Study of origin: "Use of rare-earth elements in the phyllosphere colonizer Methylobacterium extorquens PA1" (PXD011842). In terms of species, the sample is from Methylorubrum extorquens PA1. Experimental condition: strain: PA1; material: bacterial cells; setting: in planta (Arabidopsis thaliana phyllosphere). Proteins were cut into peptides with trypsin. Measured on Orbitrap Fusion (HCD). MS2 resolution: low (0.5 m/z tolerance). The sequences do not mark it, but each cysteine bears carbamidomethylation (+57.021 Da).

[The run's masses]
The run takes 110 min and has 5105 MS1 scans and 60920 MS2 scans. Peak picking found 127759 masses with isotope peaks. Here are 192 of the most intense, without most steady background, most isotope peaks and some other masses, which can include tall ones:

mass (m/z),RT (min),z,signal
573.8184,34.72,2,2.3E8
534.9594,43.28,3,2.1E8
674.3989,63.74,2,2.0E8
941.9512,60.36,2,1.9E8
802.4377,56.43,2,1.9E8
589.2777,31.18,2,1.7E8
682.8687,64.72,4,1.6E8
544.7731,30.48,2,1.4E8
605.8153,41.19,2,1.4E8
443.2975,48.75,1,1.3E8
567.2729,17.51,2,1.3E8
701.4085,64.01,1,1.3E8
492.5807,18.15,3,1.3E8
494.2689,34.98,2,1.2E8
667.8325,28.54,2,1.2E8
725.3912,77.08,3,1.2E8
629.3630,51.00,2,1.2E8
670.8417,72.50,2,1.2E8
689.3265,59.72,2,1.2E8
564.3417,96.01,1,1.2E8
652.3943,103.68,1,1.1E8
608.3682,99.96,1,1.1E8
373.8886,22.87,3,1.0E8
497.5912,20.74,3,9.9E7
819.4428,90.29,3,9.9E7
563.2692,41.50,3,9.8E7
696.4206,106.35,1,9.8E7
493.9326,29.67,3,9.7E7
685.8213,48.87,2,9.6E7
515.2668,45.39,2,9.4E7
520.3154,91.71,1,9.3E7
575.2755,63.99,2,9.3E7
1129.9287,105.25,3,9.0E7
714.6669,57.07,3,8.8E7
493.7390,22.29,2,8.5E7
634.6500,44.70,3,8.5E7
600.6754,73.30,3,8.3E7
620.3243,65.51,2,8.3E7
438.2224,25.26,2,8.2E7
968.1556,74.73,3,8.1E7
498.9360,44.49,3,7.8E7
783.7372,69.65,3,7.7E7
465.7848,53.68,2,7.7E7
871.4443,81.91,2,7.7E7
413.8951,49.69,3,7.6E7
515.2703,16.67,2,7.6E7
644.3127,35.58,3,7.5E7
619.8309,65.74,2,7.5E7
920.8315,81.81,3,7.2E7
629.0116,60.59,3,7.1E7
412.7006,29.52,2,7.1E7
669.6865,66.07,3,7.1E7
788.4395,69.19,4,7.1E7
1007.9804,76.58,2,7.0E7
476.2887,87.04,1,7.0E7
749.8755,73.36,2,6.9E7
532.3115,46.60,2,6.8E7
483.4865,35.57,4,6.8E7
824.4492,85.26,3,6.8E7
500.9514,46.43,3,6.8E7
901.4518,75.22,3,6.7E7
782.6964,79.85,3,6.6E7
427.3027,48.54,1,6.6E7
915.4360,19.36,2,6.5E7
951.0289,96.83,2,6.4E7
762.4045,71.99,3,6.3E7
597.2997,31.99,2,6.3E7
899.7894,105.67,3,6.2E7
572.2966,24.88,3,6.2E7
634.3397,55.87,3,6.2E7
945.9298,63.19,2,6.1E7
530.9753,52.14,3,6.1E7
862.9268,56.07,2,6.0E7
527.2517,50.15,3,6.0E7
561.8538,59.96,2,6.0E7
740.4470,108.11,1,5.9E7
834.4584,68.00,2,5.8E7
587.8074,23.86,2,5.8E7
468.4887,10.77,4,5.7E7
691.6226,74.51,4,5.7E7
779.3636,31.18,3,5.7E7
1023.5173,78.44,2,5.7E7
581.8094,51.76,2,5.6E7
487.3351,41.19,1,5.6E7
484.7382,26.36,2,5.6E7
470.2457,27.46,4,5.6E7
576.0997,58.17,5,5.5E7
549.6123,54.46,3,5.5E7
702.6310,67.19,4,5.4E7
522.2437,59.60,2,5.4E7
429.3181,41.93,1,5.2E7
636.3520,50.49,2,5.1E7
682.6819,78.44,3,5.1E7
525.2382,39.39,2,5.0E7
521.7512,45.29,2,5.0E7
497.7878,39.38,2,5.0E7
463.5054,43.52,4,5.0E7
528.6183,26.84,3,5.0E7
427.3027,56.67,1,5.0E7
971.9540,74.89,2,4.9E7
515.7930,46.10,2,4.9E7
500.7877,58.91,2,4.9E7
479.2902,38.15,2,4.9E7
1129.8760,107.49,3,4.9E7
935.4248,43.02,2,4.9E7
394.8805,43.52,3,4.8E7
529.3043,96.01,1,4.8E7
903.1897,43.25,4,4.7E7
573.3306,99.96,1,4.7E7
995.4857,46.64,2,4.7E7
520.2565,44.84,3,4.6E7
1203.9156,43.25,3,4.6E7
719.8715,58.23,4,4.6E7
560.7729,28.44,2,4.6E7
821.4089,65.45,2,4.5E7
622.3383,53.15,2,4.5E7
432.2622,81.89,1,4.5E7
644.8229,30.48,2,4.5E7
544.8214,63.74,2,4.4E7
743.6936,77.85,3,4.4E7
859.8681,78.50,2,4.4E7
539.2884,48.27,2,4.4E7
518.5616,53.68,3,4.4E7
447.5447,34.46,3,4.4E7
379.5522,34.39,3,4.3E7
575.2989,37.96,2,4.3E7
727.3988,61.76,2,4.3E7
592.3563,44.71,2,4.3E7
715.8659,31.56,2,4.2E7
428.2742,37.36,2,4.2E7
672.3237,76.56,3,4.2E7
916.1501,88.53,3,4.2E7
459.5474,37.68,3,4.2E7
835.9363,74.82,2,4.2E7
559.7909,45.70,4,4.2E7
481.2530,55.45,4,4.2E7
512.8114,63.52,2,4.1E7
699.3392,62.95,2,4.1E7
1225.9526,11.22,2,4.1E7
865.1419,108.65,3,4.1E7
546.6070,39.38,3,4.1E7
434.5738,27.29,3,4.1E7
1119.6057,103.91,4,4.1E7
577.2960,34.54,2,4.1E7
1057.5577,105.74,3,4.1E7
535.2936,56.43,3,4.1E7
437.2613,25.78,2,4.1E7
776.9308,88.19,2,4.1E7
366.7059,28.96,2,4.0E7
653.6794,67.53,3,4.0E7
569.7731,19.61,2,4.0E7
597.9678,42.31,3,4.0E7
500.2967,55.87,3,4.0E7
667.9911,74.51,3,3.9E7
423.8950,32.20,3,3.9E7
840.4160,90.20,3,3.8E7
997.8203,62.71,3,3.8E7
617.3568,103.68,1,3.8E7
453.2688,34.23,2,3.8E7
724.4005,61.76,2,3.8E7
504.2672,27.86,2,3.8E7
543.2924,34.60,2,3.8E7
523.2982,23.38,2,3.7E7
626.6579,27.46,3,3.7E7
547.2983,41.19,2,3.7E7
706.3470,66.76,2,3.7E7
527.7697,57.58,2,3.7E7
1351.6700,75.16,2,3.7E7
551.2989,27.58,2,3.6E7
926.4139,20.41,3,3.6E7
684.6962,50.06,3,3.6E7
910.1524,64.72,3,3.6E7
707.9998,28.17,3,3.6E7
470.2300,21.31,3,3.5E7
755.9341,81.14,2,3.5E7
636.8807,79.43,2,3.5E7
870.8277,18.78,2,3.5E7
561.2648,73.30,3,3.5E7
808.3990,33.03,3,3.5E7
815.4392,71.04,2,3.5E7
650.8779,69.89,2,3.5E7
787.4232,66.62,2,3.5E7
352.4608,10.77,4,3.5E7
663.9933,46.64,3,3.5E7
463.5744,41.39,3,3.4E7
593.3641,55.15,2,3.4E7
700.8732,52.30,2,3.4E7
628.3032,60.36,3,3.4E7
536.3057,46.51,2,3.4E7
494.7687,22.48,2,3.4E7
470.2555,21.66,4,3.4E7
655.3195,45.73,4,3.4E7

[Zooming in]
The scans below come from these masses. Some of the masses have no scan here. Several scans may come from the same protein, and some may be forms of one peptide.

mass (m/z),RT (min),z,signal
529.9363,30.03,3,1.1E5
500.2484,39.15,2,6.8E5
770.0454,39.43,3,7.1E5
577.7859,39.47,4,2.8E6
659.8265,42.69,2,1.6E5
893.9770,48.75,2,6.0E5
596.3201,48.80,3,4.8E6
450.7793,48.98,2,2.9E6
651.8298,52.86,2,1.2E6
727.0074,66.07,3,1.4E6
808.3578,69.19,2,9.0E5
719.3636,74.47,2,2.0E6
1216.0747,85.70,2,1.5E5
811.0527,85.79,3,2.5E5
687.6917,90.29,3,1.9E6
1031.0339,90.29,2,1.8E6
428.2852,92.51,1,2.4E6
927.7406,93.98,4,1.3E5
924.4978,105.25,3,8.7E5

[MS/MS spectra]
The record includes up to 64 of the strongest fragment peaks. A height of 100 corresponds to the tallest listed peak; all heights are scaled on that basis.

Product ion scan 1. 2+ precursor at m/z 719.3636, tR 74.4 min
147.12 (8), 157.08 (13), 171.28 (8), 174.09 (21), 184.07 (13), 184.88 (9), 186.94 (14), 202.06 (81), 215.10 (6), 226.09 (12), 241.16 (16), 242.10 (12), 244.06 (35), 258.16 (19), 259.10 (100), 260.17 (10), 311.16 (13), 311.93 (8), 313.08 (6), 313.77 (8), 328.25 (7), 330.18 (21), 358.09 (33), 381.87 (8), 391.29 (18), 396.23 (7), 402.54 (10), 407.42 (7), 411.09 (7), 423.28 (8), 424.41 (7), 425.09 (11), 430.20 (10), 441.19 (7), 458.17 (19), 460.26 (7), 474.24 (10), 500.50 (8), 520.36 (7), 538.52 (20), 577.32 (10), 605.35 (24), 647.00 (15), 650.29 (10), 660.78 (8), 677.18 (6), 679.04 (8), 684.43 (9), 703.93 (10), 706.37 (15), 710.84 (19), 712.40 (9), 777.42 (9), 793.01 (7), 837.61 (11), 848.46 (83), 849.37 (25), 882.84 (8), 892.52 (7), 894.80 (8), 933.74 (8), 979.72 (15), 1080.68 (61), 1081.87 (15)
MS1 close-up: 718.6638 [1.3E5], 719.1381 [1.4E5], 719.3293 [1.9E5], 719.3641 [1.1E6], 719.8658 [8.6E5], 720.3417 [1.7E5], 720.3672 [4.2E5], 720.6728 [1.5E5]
Candidates, best first:
1) NSGVTMPNVFFPK (99%)
From: Electron transfer flavoprotein-ubiquinone oxidoreductase (KEC54_23795, A0AAX3WCS3, Methylorubrum extorquens)
Fragment matches: 147.12 y1 | 244.06 y2 | 391.29 y3 | 538.52 y4 | 848.46 y7 | 979.72 y8 | 1080.68 y9 | 202.06 b2 | 259.10 b3 | 358.09 b4 | 226.09 y2-H2O | 520.36 y4-H2O | 184.07 b2-H2O | 241.16 b3-H2O | 441.19 b5-H2O | 174.09 a2 | 330.18 a4 | 849.37 y7 iso1 | 1081.87 y9 iso1

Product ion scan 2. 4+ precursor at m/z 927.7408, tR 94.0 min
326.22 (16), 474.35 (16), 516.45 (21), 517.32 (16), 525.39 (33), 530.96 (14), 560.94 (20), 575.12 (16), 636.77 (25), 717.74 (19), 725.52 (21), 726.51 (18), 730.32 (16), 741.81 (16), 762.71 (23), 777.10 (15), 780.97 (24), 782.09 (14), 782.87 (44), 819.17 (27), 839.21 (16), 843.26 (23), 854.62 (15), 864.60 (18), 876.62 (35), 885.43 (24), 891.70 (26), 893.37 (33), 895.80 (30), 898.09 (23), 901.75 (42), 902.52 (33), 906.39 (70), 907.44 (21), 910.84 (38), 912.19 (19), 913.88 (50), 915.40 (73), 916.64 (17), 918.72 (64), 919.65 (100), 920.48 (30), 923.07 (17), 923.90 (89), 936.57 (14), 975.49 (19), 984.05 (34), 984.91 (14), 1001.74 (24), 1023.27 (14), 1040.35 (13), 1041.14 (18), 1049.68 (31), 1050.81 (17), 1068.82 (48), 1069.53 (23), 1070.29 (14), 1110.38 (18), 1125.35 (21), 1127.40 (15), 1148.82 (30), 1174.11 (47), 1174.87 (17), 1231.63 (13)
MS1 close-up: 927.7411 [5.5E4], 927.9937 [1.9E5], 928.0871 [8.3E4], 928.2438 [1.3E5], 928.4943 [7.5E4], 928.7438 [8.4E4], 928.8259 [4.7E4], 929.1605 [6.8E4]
Candidates, best first:
1) GGEVGAHILSGAVVDPLGLDTLLPEWRDDPDRPLK (90%)
From: Electron transfer flavoprotein-ubiquinone oxidoreductase (KEC54_23795, A0AAX3WCS3, Methylorubrum extorquens)
Fragment matches: 725.52 y6 | 819.17 y13++ | 1040.35 y17++ | 1068.82 y18++ | 1125.35 y19++ | 1174.11 y20++ | 782.87 y20+++ | 1231.63 y21++ | 910.84 y24+++ | 1049.68 b12 | 525.39 b12++ | 575.12 b13++ | 730.32 b16++ | 918.72 b27+++ | 1050.81 b12 iso1

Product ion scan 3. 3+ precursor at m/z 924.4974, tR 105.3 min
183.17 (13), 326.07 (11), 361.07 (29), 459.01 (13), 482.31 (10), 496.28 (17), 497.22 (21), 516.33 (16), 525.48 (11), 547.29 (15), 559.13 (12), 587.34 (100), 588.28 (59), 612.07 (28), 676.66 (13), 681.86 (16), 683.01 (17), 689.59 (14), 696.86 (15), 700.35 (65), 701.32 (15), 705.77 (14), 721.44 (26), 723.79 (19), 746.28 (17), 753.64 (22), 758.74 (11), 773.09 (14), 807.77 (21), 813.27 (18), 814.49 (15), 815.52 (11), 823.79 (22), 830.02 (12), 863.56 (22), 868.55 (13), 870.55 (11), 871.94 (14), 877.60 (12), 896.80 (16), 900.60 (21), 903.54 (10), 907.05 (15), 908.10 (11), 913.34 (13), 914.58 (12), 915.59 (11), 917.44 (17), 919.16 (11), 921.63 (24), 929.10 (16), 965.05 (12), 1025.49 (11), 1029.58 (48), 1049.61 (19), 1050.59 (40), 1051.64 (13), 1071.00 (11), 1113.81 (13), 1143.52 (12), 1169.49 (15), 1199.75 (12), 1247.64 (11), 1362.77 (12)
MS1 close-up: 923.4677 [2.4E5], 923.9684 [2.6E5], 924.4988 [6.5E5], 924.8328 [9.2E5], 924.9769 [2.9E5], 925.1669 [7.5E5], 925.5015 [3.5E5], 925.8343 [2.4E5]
Candidates, best first:
1) GGEVGAHILSGAVVDPLGLDTLLPEWR (99%)
From: Electron transfer flavoprotein-ubiquinone oxidoreductase (KEC54_23795, A0AAX3WCS3, Methylorubrum extorquens)
Fragment matches: 587.34 y4 | 700.35 y5 | 914.58 y7 | 1029.58 y8 | 1199.75 y10 | 721.44 b8 | 921.63 b10 | 1049.61 b12 | 525.48 b12++ | 1247.64 b14 | 1362.77 b15 | 681.86 b15++ | 871.94 b19++ | 903.54 b10-H2O | 701.32 y5 iso1

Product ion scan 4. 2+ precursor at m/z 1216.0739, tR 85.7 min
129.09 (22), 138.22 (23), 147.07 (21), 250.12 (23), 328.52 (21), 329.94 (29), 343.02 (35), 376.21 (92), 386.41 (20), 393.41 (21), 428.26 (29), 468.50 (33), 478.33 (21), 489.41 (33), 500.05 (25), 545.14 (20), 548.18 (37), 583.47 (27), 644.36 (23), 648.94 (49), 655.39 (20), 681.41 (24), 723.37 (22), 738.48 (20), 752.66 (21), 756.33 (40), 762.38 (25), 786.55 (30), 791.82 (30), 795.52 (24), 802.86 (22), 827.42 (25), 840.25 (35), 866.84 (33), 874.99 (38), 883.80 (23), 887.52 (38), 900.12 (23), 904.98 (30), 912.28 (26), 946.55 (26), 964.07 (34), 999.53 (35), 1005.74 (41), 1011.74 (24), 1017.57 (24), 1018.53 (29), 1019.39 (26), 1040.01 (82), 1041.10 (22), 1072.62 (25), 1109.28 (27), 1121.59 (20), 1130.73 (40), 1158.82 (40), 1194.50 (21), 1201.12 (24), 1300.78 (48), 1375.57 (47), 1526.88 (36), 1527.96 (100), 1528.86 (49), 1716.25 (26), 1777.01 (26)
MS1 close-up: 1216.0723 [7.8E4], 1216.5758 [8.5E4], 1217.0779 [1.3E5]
Candidates, best first:
1) GDGSGAMTDLPEGILGENEVLSNR (90%)
From: Uncharacterized protein (TK0001_1561, A0A2N9ALI9, Methylorubrum extorquens)
Fragment matches: 376.21 y3 | 489.41 y4 | 1017.57 y9 | 1130.73 y10 | 1300.78 y12 | 1526.88 y14 | 887.52 b10-H2O

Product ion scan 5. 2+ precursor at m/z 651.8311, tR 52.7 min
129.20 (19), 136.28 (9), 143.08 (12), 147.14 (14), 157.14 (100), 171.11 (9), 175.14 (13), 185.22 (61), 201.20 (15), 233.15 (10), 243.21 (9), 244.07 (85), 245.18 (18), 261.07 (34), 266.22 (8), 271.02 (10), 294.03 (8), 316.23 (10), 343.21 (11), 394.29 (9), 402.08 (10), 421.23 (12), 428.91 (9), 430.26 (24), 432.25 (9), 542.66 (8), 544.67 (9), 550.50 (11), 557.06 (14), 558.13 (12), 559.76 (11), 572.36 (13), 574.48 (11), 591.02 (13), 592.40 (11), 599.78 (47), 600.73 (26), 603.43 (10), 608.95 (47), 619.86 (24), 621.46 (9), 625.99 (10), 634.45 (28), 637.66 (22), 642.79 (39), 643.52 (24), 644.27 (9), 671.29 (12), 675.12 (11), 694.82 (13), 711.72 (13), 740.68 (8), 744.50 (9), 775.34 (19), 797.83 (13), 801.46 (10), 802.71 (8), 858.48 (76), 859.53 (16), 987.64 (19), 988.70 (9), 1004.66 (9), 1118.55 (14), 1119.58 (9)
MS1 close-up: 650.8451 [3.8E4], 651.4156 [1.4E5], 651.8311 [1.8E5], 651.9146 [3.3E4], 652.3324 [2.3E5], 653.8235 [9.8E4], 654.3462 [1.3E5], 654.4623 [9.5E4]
Candidates, best first:
1) AIMEGGWQSVPK (99%)
From: Electron transfer flavoprotein-ubiquinone oxidoreductase (KEC54_23795, A0AAX3WCS3, Methylorubrum extorquens)
Fragment matches: 147.14 y1 | 244.07 y2 | 343.21 y3 | 430.26 y4 | 744.50 y6 | 801.46 y7 | 858.48 y8 | 987.64 y9 | 1118.55 y10 | 559.76 y10++ | 185.22 b2 | 316.23 b3 | 129.20 y1-H2O | 157.14 a2 | 642.79 prec-H2O++ | 859.53 y8 iso1 | 988.70 y9 iso1 | 1119.58 y10 iso1

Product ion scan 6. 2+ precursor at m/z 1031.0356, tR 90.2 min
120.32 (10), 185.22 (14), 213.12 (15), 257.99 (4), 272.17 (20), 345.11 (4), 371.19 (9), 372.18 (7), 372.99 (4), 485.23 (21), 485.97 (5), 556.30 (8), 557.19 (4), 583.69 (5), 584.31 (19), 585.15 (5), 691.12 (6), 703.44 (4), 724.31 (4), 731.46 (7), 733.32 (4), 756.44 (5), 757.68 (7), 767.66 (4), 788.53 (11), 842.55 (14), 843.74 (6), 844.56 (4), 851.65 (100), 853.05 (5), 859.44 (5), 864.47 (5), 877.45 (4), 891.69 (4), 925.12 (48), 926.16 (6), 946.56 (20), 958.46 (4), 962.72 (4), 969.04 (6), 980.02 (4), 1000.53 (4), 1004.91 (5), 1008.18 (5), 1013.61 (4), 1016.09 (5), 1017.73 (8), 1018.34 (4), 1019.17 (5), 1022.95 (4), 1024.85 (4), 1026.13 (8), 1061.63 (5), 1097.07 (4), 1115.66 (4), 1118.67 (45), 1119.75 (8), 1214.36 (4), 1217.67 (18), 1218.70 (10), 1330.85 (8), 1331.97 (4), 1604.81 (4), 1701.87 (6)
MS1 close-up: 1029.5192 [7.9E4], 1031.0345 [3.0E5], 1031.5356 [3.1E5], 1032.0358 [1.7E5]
Candidates, best first:
1) LVFPGGCLVGDSAGFVNVPR (99%)
From: Electron transfer flavoprotein-ubiquinone oxidoreductase (KEC54_23795, A0AAX3WCS3, Methylorubrum extorquens)
Fragment matches: 272.17 y2 | 371.19 y3 | 485.23 y4 | 584.31 y5 | 788.53 y7 | 859.44 y8 | 946.56 y9 | 1061.63 y10 | 1118.67 y11 | 1217.67 y12 | 1604.81 y16 | 1701.87 y17 | 851.65 y17++ | 925.12 y18++ | 213.12 b2 | 1000.53 b10 | 1115.66 b11 | 185.22 a2 | 703.44 a7 | 842.55 y8-NH3 or y17-H2O++ | 120.32 F immonium | 585.15 y5 iso1 | 1119.75 y11 iso1 | 1218.70 y12 iso1

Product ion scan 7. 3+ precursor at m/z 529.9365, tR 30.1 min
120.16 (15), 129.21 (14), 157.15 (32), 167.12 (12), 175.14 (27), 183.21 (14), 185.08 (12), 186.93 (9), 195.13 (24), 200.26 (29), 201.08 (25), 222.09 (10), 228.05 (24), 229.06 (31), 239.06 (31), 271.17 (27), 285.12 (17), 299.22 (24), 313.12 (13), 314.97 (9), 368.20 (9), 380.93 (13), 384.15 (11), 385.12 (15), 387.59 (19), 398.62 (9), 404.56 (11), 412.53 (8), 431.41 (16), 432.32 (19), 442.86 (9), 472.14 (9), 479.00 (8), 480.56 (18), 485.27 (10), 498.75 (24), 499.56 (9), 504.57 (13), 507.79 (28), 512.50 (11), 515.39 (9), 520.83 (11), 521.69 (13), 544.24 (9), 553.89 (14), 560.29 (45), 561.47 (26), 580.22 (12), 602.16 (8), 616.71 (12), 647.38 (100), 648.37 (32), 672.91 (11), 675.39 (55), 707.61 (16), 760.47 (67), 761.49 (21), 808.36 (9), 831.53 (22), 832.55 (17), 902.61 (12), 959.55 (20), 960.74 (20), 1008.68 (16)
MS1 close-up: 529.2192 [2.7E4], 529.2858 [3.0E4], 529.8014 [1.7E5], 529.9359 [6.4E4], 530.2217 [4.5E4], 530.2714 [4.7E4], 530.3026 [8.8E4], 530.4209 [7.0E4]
Candidates, best first:
1) THPMIAETFEGAKR (99%)
From: Electron transfer flavoprotein-ubiquinone oxidoreductase (KEC54_23795, A0AAX3WCS3, Methylorubrum extorquens)
Fragment matches: 175.14 y1 | 431.41 y4 | 560.29 y5 | 808.36 y7 | 404.56 y7++ | 1008.68 y9 | 675.39 y12++ | 239.06 b2 | 580.22 b5 | 157.15 y1-H2O | 432.32 b8-H2O++ | 707.61 b13++ or y6 | 120.16 F immonium

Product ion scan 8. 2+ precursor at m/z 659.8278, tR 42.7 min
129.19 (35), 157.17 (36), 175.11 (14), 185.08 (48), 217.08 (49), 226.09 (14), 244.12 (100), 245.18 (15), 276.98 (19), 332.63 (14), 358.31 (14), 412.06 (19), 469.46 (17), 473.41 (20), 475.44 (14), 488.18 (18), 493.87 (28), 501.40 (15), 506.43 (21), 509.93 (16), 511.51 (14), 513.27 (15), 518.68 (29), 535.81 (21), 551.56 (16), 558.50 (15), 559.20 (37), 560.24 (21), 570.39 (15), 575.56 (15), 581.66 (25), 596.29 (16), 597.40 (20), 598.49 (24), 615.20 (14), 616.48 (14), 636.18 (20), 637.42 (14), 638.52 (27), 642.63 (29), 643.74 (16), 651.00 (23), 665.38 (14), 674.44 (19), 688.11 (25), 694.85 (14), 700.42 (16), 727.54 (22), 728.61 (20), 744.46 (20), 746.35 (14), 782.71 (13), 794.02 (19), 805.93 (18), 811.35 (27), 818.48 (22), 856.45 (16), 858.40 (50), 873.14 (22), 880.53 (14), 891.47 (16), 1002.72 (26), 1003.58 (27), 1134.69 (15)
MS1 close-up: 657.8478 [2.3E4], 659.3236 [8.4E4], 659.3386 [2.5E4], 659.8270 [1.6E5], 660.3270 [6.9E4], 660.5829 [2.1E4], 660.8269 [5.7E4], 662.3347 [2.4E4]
Relative to scan 5, this peptide measures about 15.99 Da heavier. The peaks in common include that scan's b2, y2, y6 and y8.
Candidates, best first:
1) AIM(+15.99)EGGWQSVPK (98%)
From: Electron transfer flavoprotein-ubiquinone oxidoreductase (KEC54_23795, A0AAX3WCS3, Methylorubrum extorquens)
Fragment matches: 244.12 y2 | 744.46 y6 | 858.40 y8 | 185.08 b2 | 129.19 y1-H2O | 226.09 y2-H2O | 157.17 a2 | 651.00 prec-H2O++

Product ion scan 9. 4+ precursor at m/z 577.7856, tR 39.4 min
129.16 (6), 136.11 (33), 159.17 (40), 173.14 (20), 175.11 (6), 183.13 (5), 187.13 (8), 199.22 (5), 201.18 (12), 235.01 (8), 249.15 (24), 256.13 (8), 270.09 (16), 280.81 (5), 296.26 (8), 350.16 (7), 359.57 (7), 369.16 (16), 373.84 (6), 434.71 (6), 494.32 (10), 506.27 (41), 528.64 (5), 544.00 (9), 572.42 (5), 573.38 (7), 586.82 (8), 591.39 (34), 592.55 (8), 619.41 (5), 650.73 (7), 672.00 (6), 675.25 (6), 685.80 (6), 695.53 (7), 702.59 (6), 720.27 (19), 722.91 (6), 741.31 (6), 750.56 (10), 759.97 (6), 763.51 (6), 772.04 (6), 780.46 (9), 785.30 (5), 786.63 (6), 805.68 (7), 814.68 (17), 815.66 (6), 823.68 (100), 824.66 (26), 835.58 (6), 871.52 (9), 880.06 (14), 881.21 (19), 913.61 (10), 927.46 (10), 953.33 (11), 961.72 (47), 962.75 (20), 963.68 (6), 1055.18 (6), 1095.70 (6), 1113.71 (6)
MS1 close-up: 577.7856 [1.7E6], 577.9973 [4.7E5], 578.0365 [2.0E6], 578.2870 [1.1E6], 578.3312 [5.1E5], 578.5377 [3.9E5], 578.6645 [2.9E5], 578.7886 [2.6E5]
Candidates, best first:
1) LSSVYLSNTNHEEDQPPHLK (99%)
From: Electron transfer flavoprotein-ubiquinone oxidoreductase (KEC54_23795, A0AAX3WCS3, Methylorubrum extorquens)
Fragment matches: 199.22 y3++ | 494.32 y4 | 591.39 y5 | 296.26 y5++ | 722.91 y12++ | 823.68 y14++ | 880.06 y15++ | 961.72 y16++ | 201.18 b2 | 750.56 b7 | 129.16 y1-H2O | 814.68 y14-H2O++ | 183.13 b2-H2O | 270.09 b3-H2O | 369.16 b4-H2O | 173.14 a2 | 136.11 Y immonium | 592.55 y5 iso1

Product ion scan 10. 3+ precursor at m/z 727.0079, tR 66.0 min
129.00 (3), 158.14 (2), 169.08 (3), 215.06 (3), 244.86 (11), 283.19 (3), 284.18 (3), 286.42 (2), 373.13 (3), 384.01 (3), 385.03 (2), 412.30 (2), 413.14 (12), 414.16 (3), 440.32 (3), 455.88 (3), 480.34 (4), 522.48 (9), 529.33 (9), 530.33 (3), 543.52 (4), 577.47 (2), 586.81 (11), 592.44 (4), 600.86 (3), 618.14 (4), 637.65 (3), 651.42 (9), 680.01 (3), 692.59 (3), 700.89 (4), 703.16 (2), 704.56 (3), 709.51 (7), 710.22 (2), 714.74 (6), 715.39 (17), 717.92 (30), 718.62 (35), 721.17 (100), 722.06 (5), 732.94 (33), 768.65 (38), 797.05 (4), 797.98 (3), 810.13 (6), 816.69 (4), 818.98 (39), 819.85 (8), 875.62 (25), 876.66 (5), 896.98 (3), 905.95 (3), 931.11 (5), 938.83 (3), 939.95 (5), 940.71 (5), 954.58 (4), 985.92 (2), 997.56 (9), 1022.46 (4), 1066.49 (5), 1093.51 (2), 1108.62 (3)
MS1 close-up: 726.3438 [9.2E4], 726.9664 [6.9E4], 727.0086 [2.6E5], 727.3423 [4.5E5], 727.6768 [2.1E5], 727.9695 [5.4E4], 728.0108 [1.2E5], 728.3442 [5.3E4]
Candidates, best first:
1) QGDELTAYEEGWRDSPIGR (99%)
From: Electron transfer flavoprotein-ubiquinone oxidoreductase (KEC54_23795, A0AAX3WCS3, Methylorubrum extorquens)
Fragment matches: 529.33 y5 | 522.48 y9++ | 586.81 y10++ | 651.42 y11++ | 732.94 y12++ | 818.98 y14++ | 875.62 y15++ | 939.95 y16++ | 997.56 y17++ | 715.39 b7 | 169.08 b2-NH3 | 283.19 b3-H2O | 413.14 b4-NH3 | 768.65 y13++ or b13++ | 721.17 prec-H2O+++ | 414.16 b4-NH3 iso1 | 530.33 y5 iso1

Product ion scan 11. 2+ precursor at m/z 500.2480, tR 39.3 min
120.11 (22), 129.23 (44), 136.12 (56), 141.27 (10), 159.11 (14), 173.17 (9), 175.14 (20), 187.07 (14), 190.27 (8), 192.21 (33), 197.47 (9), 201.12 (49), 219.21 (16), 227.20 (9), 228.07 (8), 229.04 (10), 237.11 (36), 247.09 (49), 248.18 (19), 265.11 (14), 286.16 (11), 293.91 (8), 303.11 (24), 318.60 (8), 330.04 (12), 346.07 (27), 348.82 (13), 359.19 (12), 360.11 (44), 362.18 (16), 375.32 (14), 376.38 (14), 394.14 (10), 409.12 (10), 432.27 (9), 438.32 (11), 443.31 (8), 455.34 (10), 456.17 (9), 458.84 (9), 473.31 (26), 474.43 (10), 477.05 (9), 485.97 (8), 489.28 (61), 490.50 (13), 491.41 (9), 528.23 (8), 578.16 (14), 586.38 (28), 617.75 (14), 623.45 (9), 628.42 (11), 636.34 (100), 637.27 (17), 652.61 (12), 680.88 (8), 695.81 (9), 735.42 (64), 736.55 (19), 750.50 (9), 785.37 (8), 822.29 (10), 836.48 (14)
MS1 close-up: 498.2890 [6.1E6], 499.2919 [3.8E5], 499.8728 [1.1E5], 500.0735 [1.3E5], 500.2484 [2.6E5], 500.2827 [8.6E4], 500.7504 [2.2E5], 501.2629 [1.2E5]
Candidates, best first:
1) YTVFGEGAR (99%)
From: Electron transfer flavoprotein-ubiquinone oxidoreductase (KEC54_23795, A0AAX3WCS3, Methylorubrum extorquens)
Fragment matches: 175.14 y1 | 303.11 y3 | 432.27 y4 | 489.28 y5 | 636.34 y6 | 318.60 y6++ | 735.42 y7 | 836.48 y8 | 265.11 b2 | 286.16 y3-NH3 | 247.09 b2-H2O | 237.11 a2 | 120.11 F immonium | 637.27 y6 iso1 | 736.55 y7 iso1

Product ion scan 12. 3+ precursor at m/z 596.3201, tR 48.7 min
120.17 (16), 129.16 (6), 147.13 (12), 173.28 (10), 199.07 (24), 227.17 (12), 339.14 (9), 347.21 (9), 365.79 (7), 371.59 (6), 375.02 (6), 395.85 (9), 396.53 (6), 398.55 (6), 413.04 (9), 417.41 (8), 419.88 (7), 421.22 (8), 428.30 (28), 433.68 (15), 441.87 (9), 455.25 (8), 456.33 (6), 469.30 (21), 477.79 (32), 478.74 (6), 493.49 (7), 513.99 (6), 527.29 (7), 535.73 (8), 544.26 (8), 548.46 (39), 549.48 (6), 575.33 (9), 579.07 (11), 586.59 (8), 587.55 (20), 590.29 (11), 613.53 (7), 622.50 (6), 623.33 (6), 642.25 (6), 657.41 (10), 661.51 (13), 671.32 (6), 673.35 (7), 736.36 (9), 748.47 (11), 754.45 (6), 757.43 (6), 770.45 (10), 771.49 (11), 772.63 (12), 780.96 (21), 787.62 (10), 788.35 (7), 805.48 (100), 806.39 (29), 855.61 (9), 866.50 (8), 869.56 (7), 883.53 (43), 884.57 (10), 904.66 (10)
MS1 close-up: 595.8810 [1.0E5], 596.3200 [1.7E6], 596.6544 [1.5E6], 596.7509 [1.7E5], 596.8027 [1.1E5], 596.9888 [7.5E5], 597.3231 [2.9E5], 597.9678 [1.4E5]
Candidates, best first:
1) LLSNHGNFVGSLSNTVK (99%)
From: Electron transfer flavoprotein-ubiquinone oxidoreductase (KEC54_23795, A0AAX3WCS3, Methylorubrum extorquens)
Fragment matches: 147.13 y1 | 347.21 y3 | 548.46 y5 | 661.51 y6 | 748.47 y7 | 805.48 y8 | 904.66 y9 | 780.96 y15++ | 227.17 b2 | 428.30 b4 | 622.50 b6 | 736.36 b7 | 883.53 b8 | 771.49 b15++ | 129.16 y1-H2O | 866.50 b8-NH3 | 120.17 F immonium | 549.48 y5 iso1 | 806.39 y8 iso1 | 884.57 b8 iso1

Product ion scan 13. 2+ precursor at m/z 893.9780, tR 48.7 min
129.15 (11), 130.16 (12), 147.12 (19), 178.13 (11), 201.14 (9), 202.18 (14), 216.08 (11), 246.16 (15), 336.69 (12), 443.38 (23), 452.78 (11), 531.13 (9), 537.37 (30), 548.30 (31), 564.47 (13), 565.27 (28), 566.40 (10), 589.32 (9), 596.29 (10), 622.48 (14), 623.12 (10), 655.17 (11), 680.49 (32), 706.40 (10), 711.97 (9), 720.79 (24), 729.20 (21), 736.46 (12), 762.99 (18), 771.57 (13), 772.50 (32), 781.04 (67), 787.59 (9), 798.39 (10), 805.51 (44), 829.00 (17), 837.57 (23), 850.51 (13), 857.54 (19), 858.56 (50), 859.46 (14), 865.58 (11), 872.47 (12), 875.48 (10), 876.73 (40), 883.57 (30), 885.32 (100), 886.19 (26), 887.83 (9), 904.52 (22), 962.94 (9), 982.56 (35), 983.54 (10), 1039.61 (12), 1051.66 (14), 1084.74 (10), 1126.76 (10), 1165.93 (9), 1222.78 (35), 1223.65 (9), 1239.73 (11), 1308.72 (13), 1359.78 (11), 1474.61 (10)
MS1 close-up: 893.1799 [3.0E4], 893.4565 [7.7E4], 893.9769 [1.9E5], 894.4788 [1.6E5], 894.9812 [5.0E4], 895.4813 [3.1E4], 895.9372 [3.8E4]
The same neutral mass as scan 12, at another charge and at about the same time. Recurring here: that scan's b7, b8, b15++, y1, y5, y8, y9 and y15++.
Candidates, best first:
1) LLSNHGNFVGSLSNTVK (99%)
From: Electron transfer flavoprotein-ubiquinone oxidoreductase (KEC54_23795, A0AAX3WCS3, Methylorubrum extorquens)
Fragment matches: 147.12 y1 | 246.16 y2 | 548.30 y5 | 805.51 y8 | 904.52 y9 | 452.78 y9++ | 1051.66 y10 | 1222.78 y12 | 1359.78 y13 | 680.49 y13++ | 781.04 y15++ | 837.57 y16++ | 565.27 b5 | 622.48 b6 | 736.46 b7 | 883.57 b8 | 982.56 b9 | 1039.61 b10 | 1239.73 b12 | 771.57 b15++ | 129.15 y1-H2O | 130.16 y1-NH3 | 1308.72 b13-H2O | 537.37 a5 | 885.32 prec-H2O++ | 566.40 b5 iso1 | 983.54 b9 iso1 | 1223.65 y12 iso1

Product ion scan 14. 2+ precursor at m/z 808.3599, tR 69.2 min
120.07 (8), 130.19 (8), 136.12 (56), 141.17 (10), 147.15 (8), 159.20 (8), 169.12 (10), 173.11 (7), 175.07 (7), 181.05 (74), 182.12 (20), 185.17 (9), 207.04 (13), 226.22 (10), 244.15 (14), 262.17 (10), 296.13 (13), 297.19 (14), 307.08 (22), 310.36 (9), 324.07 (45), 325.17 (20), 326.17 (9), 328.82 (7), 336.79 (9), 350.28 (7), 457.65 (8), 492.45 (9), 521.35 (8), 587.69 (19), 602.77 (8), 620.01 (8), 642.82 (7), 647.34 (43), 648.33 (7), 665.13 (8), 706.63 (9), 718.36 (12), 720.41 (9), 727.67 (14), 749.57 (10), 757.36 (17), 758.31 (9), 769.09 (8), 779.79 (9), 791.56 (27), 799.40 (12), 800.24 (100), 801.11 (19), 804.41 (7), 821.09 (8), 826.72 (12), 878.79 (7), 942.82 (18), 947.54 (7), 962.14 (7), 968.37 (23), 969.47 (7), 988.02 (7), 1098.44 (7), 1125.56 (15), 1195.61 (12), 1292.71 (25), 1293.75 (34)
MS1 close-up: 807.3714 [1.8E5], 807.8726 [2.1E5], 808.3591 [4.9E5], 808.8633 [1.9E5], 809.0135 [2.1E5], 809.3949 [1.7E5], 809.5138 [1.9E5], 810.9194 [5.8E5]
Candidates, best first:
1) YCPAGVYEWVEDK (99%)
From: Electron transfer flavoprotein-ubiquinone oxidoreductase (KEC54_23795, A0AAX3WCS3, Methylorubrum extorquens)
Fragment matches: 147.15 y1 | 262.17 y2 | 968.37 y7 | 1195.61 y10 | 1292.71 y11 | 324.07 b2 | 244.15 y2-H2O | 296.13 a2 | 521.35 a5 | 1098.44 a9 | 799.40 prec-H2O++ | 800.24 prec-NH3++ | 159.20 W immonium | 969.47 y7 iso1

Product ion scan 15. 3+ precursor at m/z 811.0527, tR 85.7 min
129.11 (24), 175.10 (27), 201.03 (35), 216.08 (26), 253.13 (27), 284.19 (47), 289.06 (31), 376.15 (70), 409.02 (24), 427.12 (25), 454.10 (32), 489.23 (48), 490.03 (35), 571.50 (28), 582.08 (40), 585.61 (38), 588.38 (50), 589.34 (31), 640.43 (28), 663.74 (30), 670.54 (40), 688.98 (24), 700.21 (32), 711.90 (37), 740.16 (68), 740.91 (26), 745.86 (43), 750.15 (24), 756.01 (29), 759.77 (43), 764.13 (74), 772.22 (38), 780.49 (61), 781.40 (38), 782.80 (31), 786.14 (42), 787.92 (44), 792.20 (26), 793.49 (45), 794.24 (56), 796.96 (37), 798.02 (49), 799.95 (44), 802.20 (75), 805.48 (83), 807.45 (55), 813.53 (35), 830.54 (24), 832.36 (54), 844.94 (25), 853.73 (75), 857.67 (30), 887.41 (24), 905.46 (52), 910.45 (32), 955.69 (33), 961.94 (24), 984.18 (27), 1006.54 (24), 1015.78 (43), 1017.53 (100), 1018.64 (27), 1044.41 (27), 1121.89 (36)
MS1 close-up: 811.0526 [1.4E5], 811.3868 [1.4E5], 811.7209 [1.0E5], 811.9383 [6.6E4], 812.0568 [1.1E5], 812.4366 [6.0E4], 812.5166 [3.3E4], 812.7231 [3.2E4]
The same neutral mass as scan 4, in a different charge state and at about the same time. Shared peaks include that scan's y3, y4 and y9.
Candidates, best first:
1) GDGSGAMTDLPEGILGENEVLSNR (90%)
From: Uncharacterized protein (TK0001_1561, A0A2N9ALI9, Methylorubrum extorquens)
Fragment matches: 175.10 y1 | 289.06 y2 | 376.15 y3 | 489.23 y4 | 588.38 y5 | 1017.53 y9 | 764.13 y14++ | 905.46 b10 | 857.67 b18++ | 427.12 b6-H2O | 887.41 b10-H2O | 792.20 b9 or b17-H2O++ | 1018.64 y9 iso1

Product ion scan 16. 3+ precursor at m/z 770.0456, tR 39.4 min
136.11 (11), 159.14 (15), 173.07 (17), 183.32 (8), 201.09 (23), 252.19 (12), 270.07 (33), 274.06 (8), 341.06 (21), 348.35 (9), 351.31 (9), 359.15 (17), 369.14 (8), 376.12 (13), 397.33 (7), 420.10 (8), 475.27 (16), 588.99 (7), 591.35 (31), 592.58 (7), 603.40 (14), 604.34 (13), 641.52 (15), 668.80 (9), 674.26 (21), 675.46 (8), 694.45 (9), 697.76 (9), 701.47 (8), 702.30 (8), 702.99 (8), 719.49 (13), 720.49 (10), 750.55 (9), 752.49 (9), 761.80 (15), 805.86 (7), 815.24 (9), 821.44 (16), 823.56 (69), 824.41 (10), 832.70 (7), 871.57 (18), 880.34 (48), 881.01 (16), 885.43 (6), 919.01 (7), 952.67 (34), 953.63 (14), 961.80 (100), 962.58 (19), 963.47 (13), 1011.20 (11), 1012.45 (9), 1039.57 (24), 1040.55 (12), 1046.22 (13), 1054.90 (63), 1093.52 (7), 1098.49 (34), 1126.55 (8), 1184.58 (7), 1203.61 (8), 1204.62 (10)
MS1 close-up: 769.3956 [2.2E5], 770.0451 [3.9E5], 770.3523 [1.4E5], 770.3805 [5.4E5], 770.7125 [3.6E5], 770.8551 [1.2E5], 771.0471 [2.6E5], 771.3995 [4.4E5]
Same neutral mass as scan 9, at another charge and at about the same time. Recurring here: scan 9's b2, b7, y5, y14++, y15++ and y16++.
Candidates, best first:
1) LSSVYLSNTNHEEDQPPHLK (99%)
From: Electron transfer flavoprotein-ubiquinone oxidoreductase (KEC54_23795, A0AAX3WCS3, Methylorubrum extorquens)
Fragment matches: 397.33 y3 | 591.35 y5 | 719.49 y6 | 823.56 y14++ | 880.34 y15++ | 961.80 y16++ | 641.52 y16+++ | 1011.20 y17++ | 1054.90 y18++ | 1098.49 y19++ | 201.09 b2 | 750.55 b7 | 701.47 y6-H2O | 702.30 y6-NH3 | 952.67 y16-H2O++ | 270.07 b3-H2O | 369.14 b4-H2O | 173.07 a2 | 136.11 Y immonium

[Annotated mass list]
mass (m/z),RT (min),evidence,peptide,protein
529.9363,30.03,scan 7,THPMIAETFEGAKR,Electron transfer flavoprotein-ubiquinone oxidoreductase (A0AAX3WCS3)
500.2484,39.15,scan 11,YTVFGEGAR,Electron transfer flavoprotein-ubiquinone oxidoreductase (A0AAX3WCS3)
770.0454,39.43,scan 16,LSSVYLSNTNHEEDQPPHLK,Electron transfer flavoprotein-ubiquinone oxidoreductase (A0AAX3WCS3)
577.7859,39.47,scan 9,LSSVYLSNTNHEEDQPPHLK,Electron transfer flavoprotein-ubiquinone oxidoreductase (A0AAX3WCS3)
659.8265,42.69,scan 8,AIM(+15.99)EGGWQSVPK,Electron transfer flavoprotein-ubiquinone oxidoreductase (A0AAX3WCS3)
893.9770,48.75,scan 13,LLSNHGNFVGSLSNTVK,Electron transfer flavoprotein-ubiquinone oxidoreductase (A0AAX3WCS3)
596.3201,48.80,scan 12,LLSNHGNFVGSLSNTVK,Electron transfer flavoprotein-ubiquinone oxidoreductase (A0AAX3WCS3)
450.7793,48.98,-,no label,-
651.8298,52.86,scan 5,AIMEGGWQSVPK,Electron transfer flavoprotein-ubiquinone oxidoreductase (A0AAX3WCS3)
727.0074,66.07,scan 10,QGDELTAYEEGWRDSPIGR,Electron transfer flavoprotein-ubiquinone oxidoreductase (A0AAX3WCS3)
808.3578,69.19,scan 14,YCPAGVYEWVEDK,Electron transfer flavoprotein-ubiquinone oxidoreductase (A0AAX3WCS3)
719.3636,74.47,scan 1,NSGVTMPNVFFPK,Electron transfer flavoprotein-ubiquinone oxidoreductase (A0AAX3WCS3)
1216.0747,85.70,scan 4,GDGSGAMTDLPEGILGENEVLSNR,Uncharacterized protein (A0A2N9ALI9)
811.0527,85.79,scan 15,GDGSGAMTDLPEGILGENEVLSNR,Uncharacterized protein (A0A2N9ALI9)
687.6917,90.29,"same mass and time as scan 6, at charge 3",LVFPGGCLVGDSAGFVNVPR,Electron transfer flavoprotein-ubiquinone oxidoreductase (A0AAX3WCS3)
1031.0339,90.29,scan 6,LVFPGGCLVGDSAGFVNVPR,Electron transfer flavoprotein-ubiquinone oxidoreductase (A0AAX3WCS3)
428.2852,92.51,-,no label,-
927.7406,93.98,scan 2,GGEVGAHILSGAVVDPLGLDTLLPEWRDDPDRPLK,Electron transfer flavoprotein-ubiquinone oxidoreductase (A0AAX3WCS3)
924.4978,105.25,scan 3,GGEVGAHILSGAVVDPLGLDTLLPEWR,Electron transfer flavoprotein-ubiquinone oxidoreductase (A0AAX3WCS3)

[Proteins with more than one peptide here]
- Scans 1, 2, 3, 5, 6, 7, 8, 9, 10, 11, 12, 13, 14 and 16: 11 peptides of Electron transfer flavoprotein-ubiquinone oxidoreductase (KEC54_23795, A0AAX3WCS3, Methylorubrum extorquens). These scans cover residues 48-82, 96-125, 185-193, 287-300, 307-338, 365-383, 458-477 and 499-511 of its 557 residues.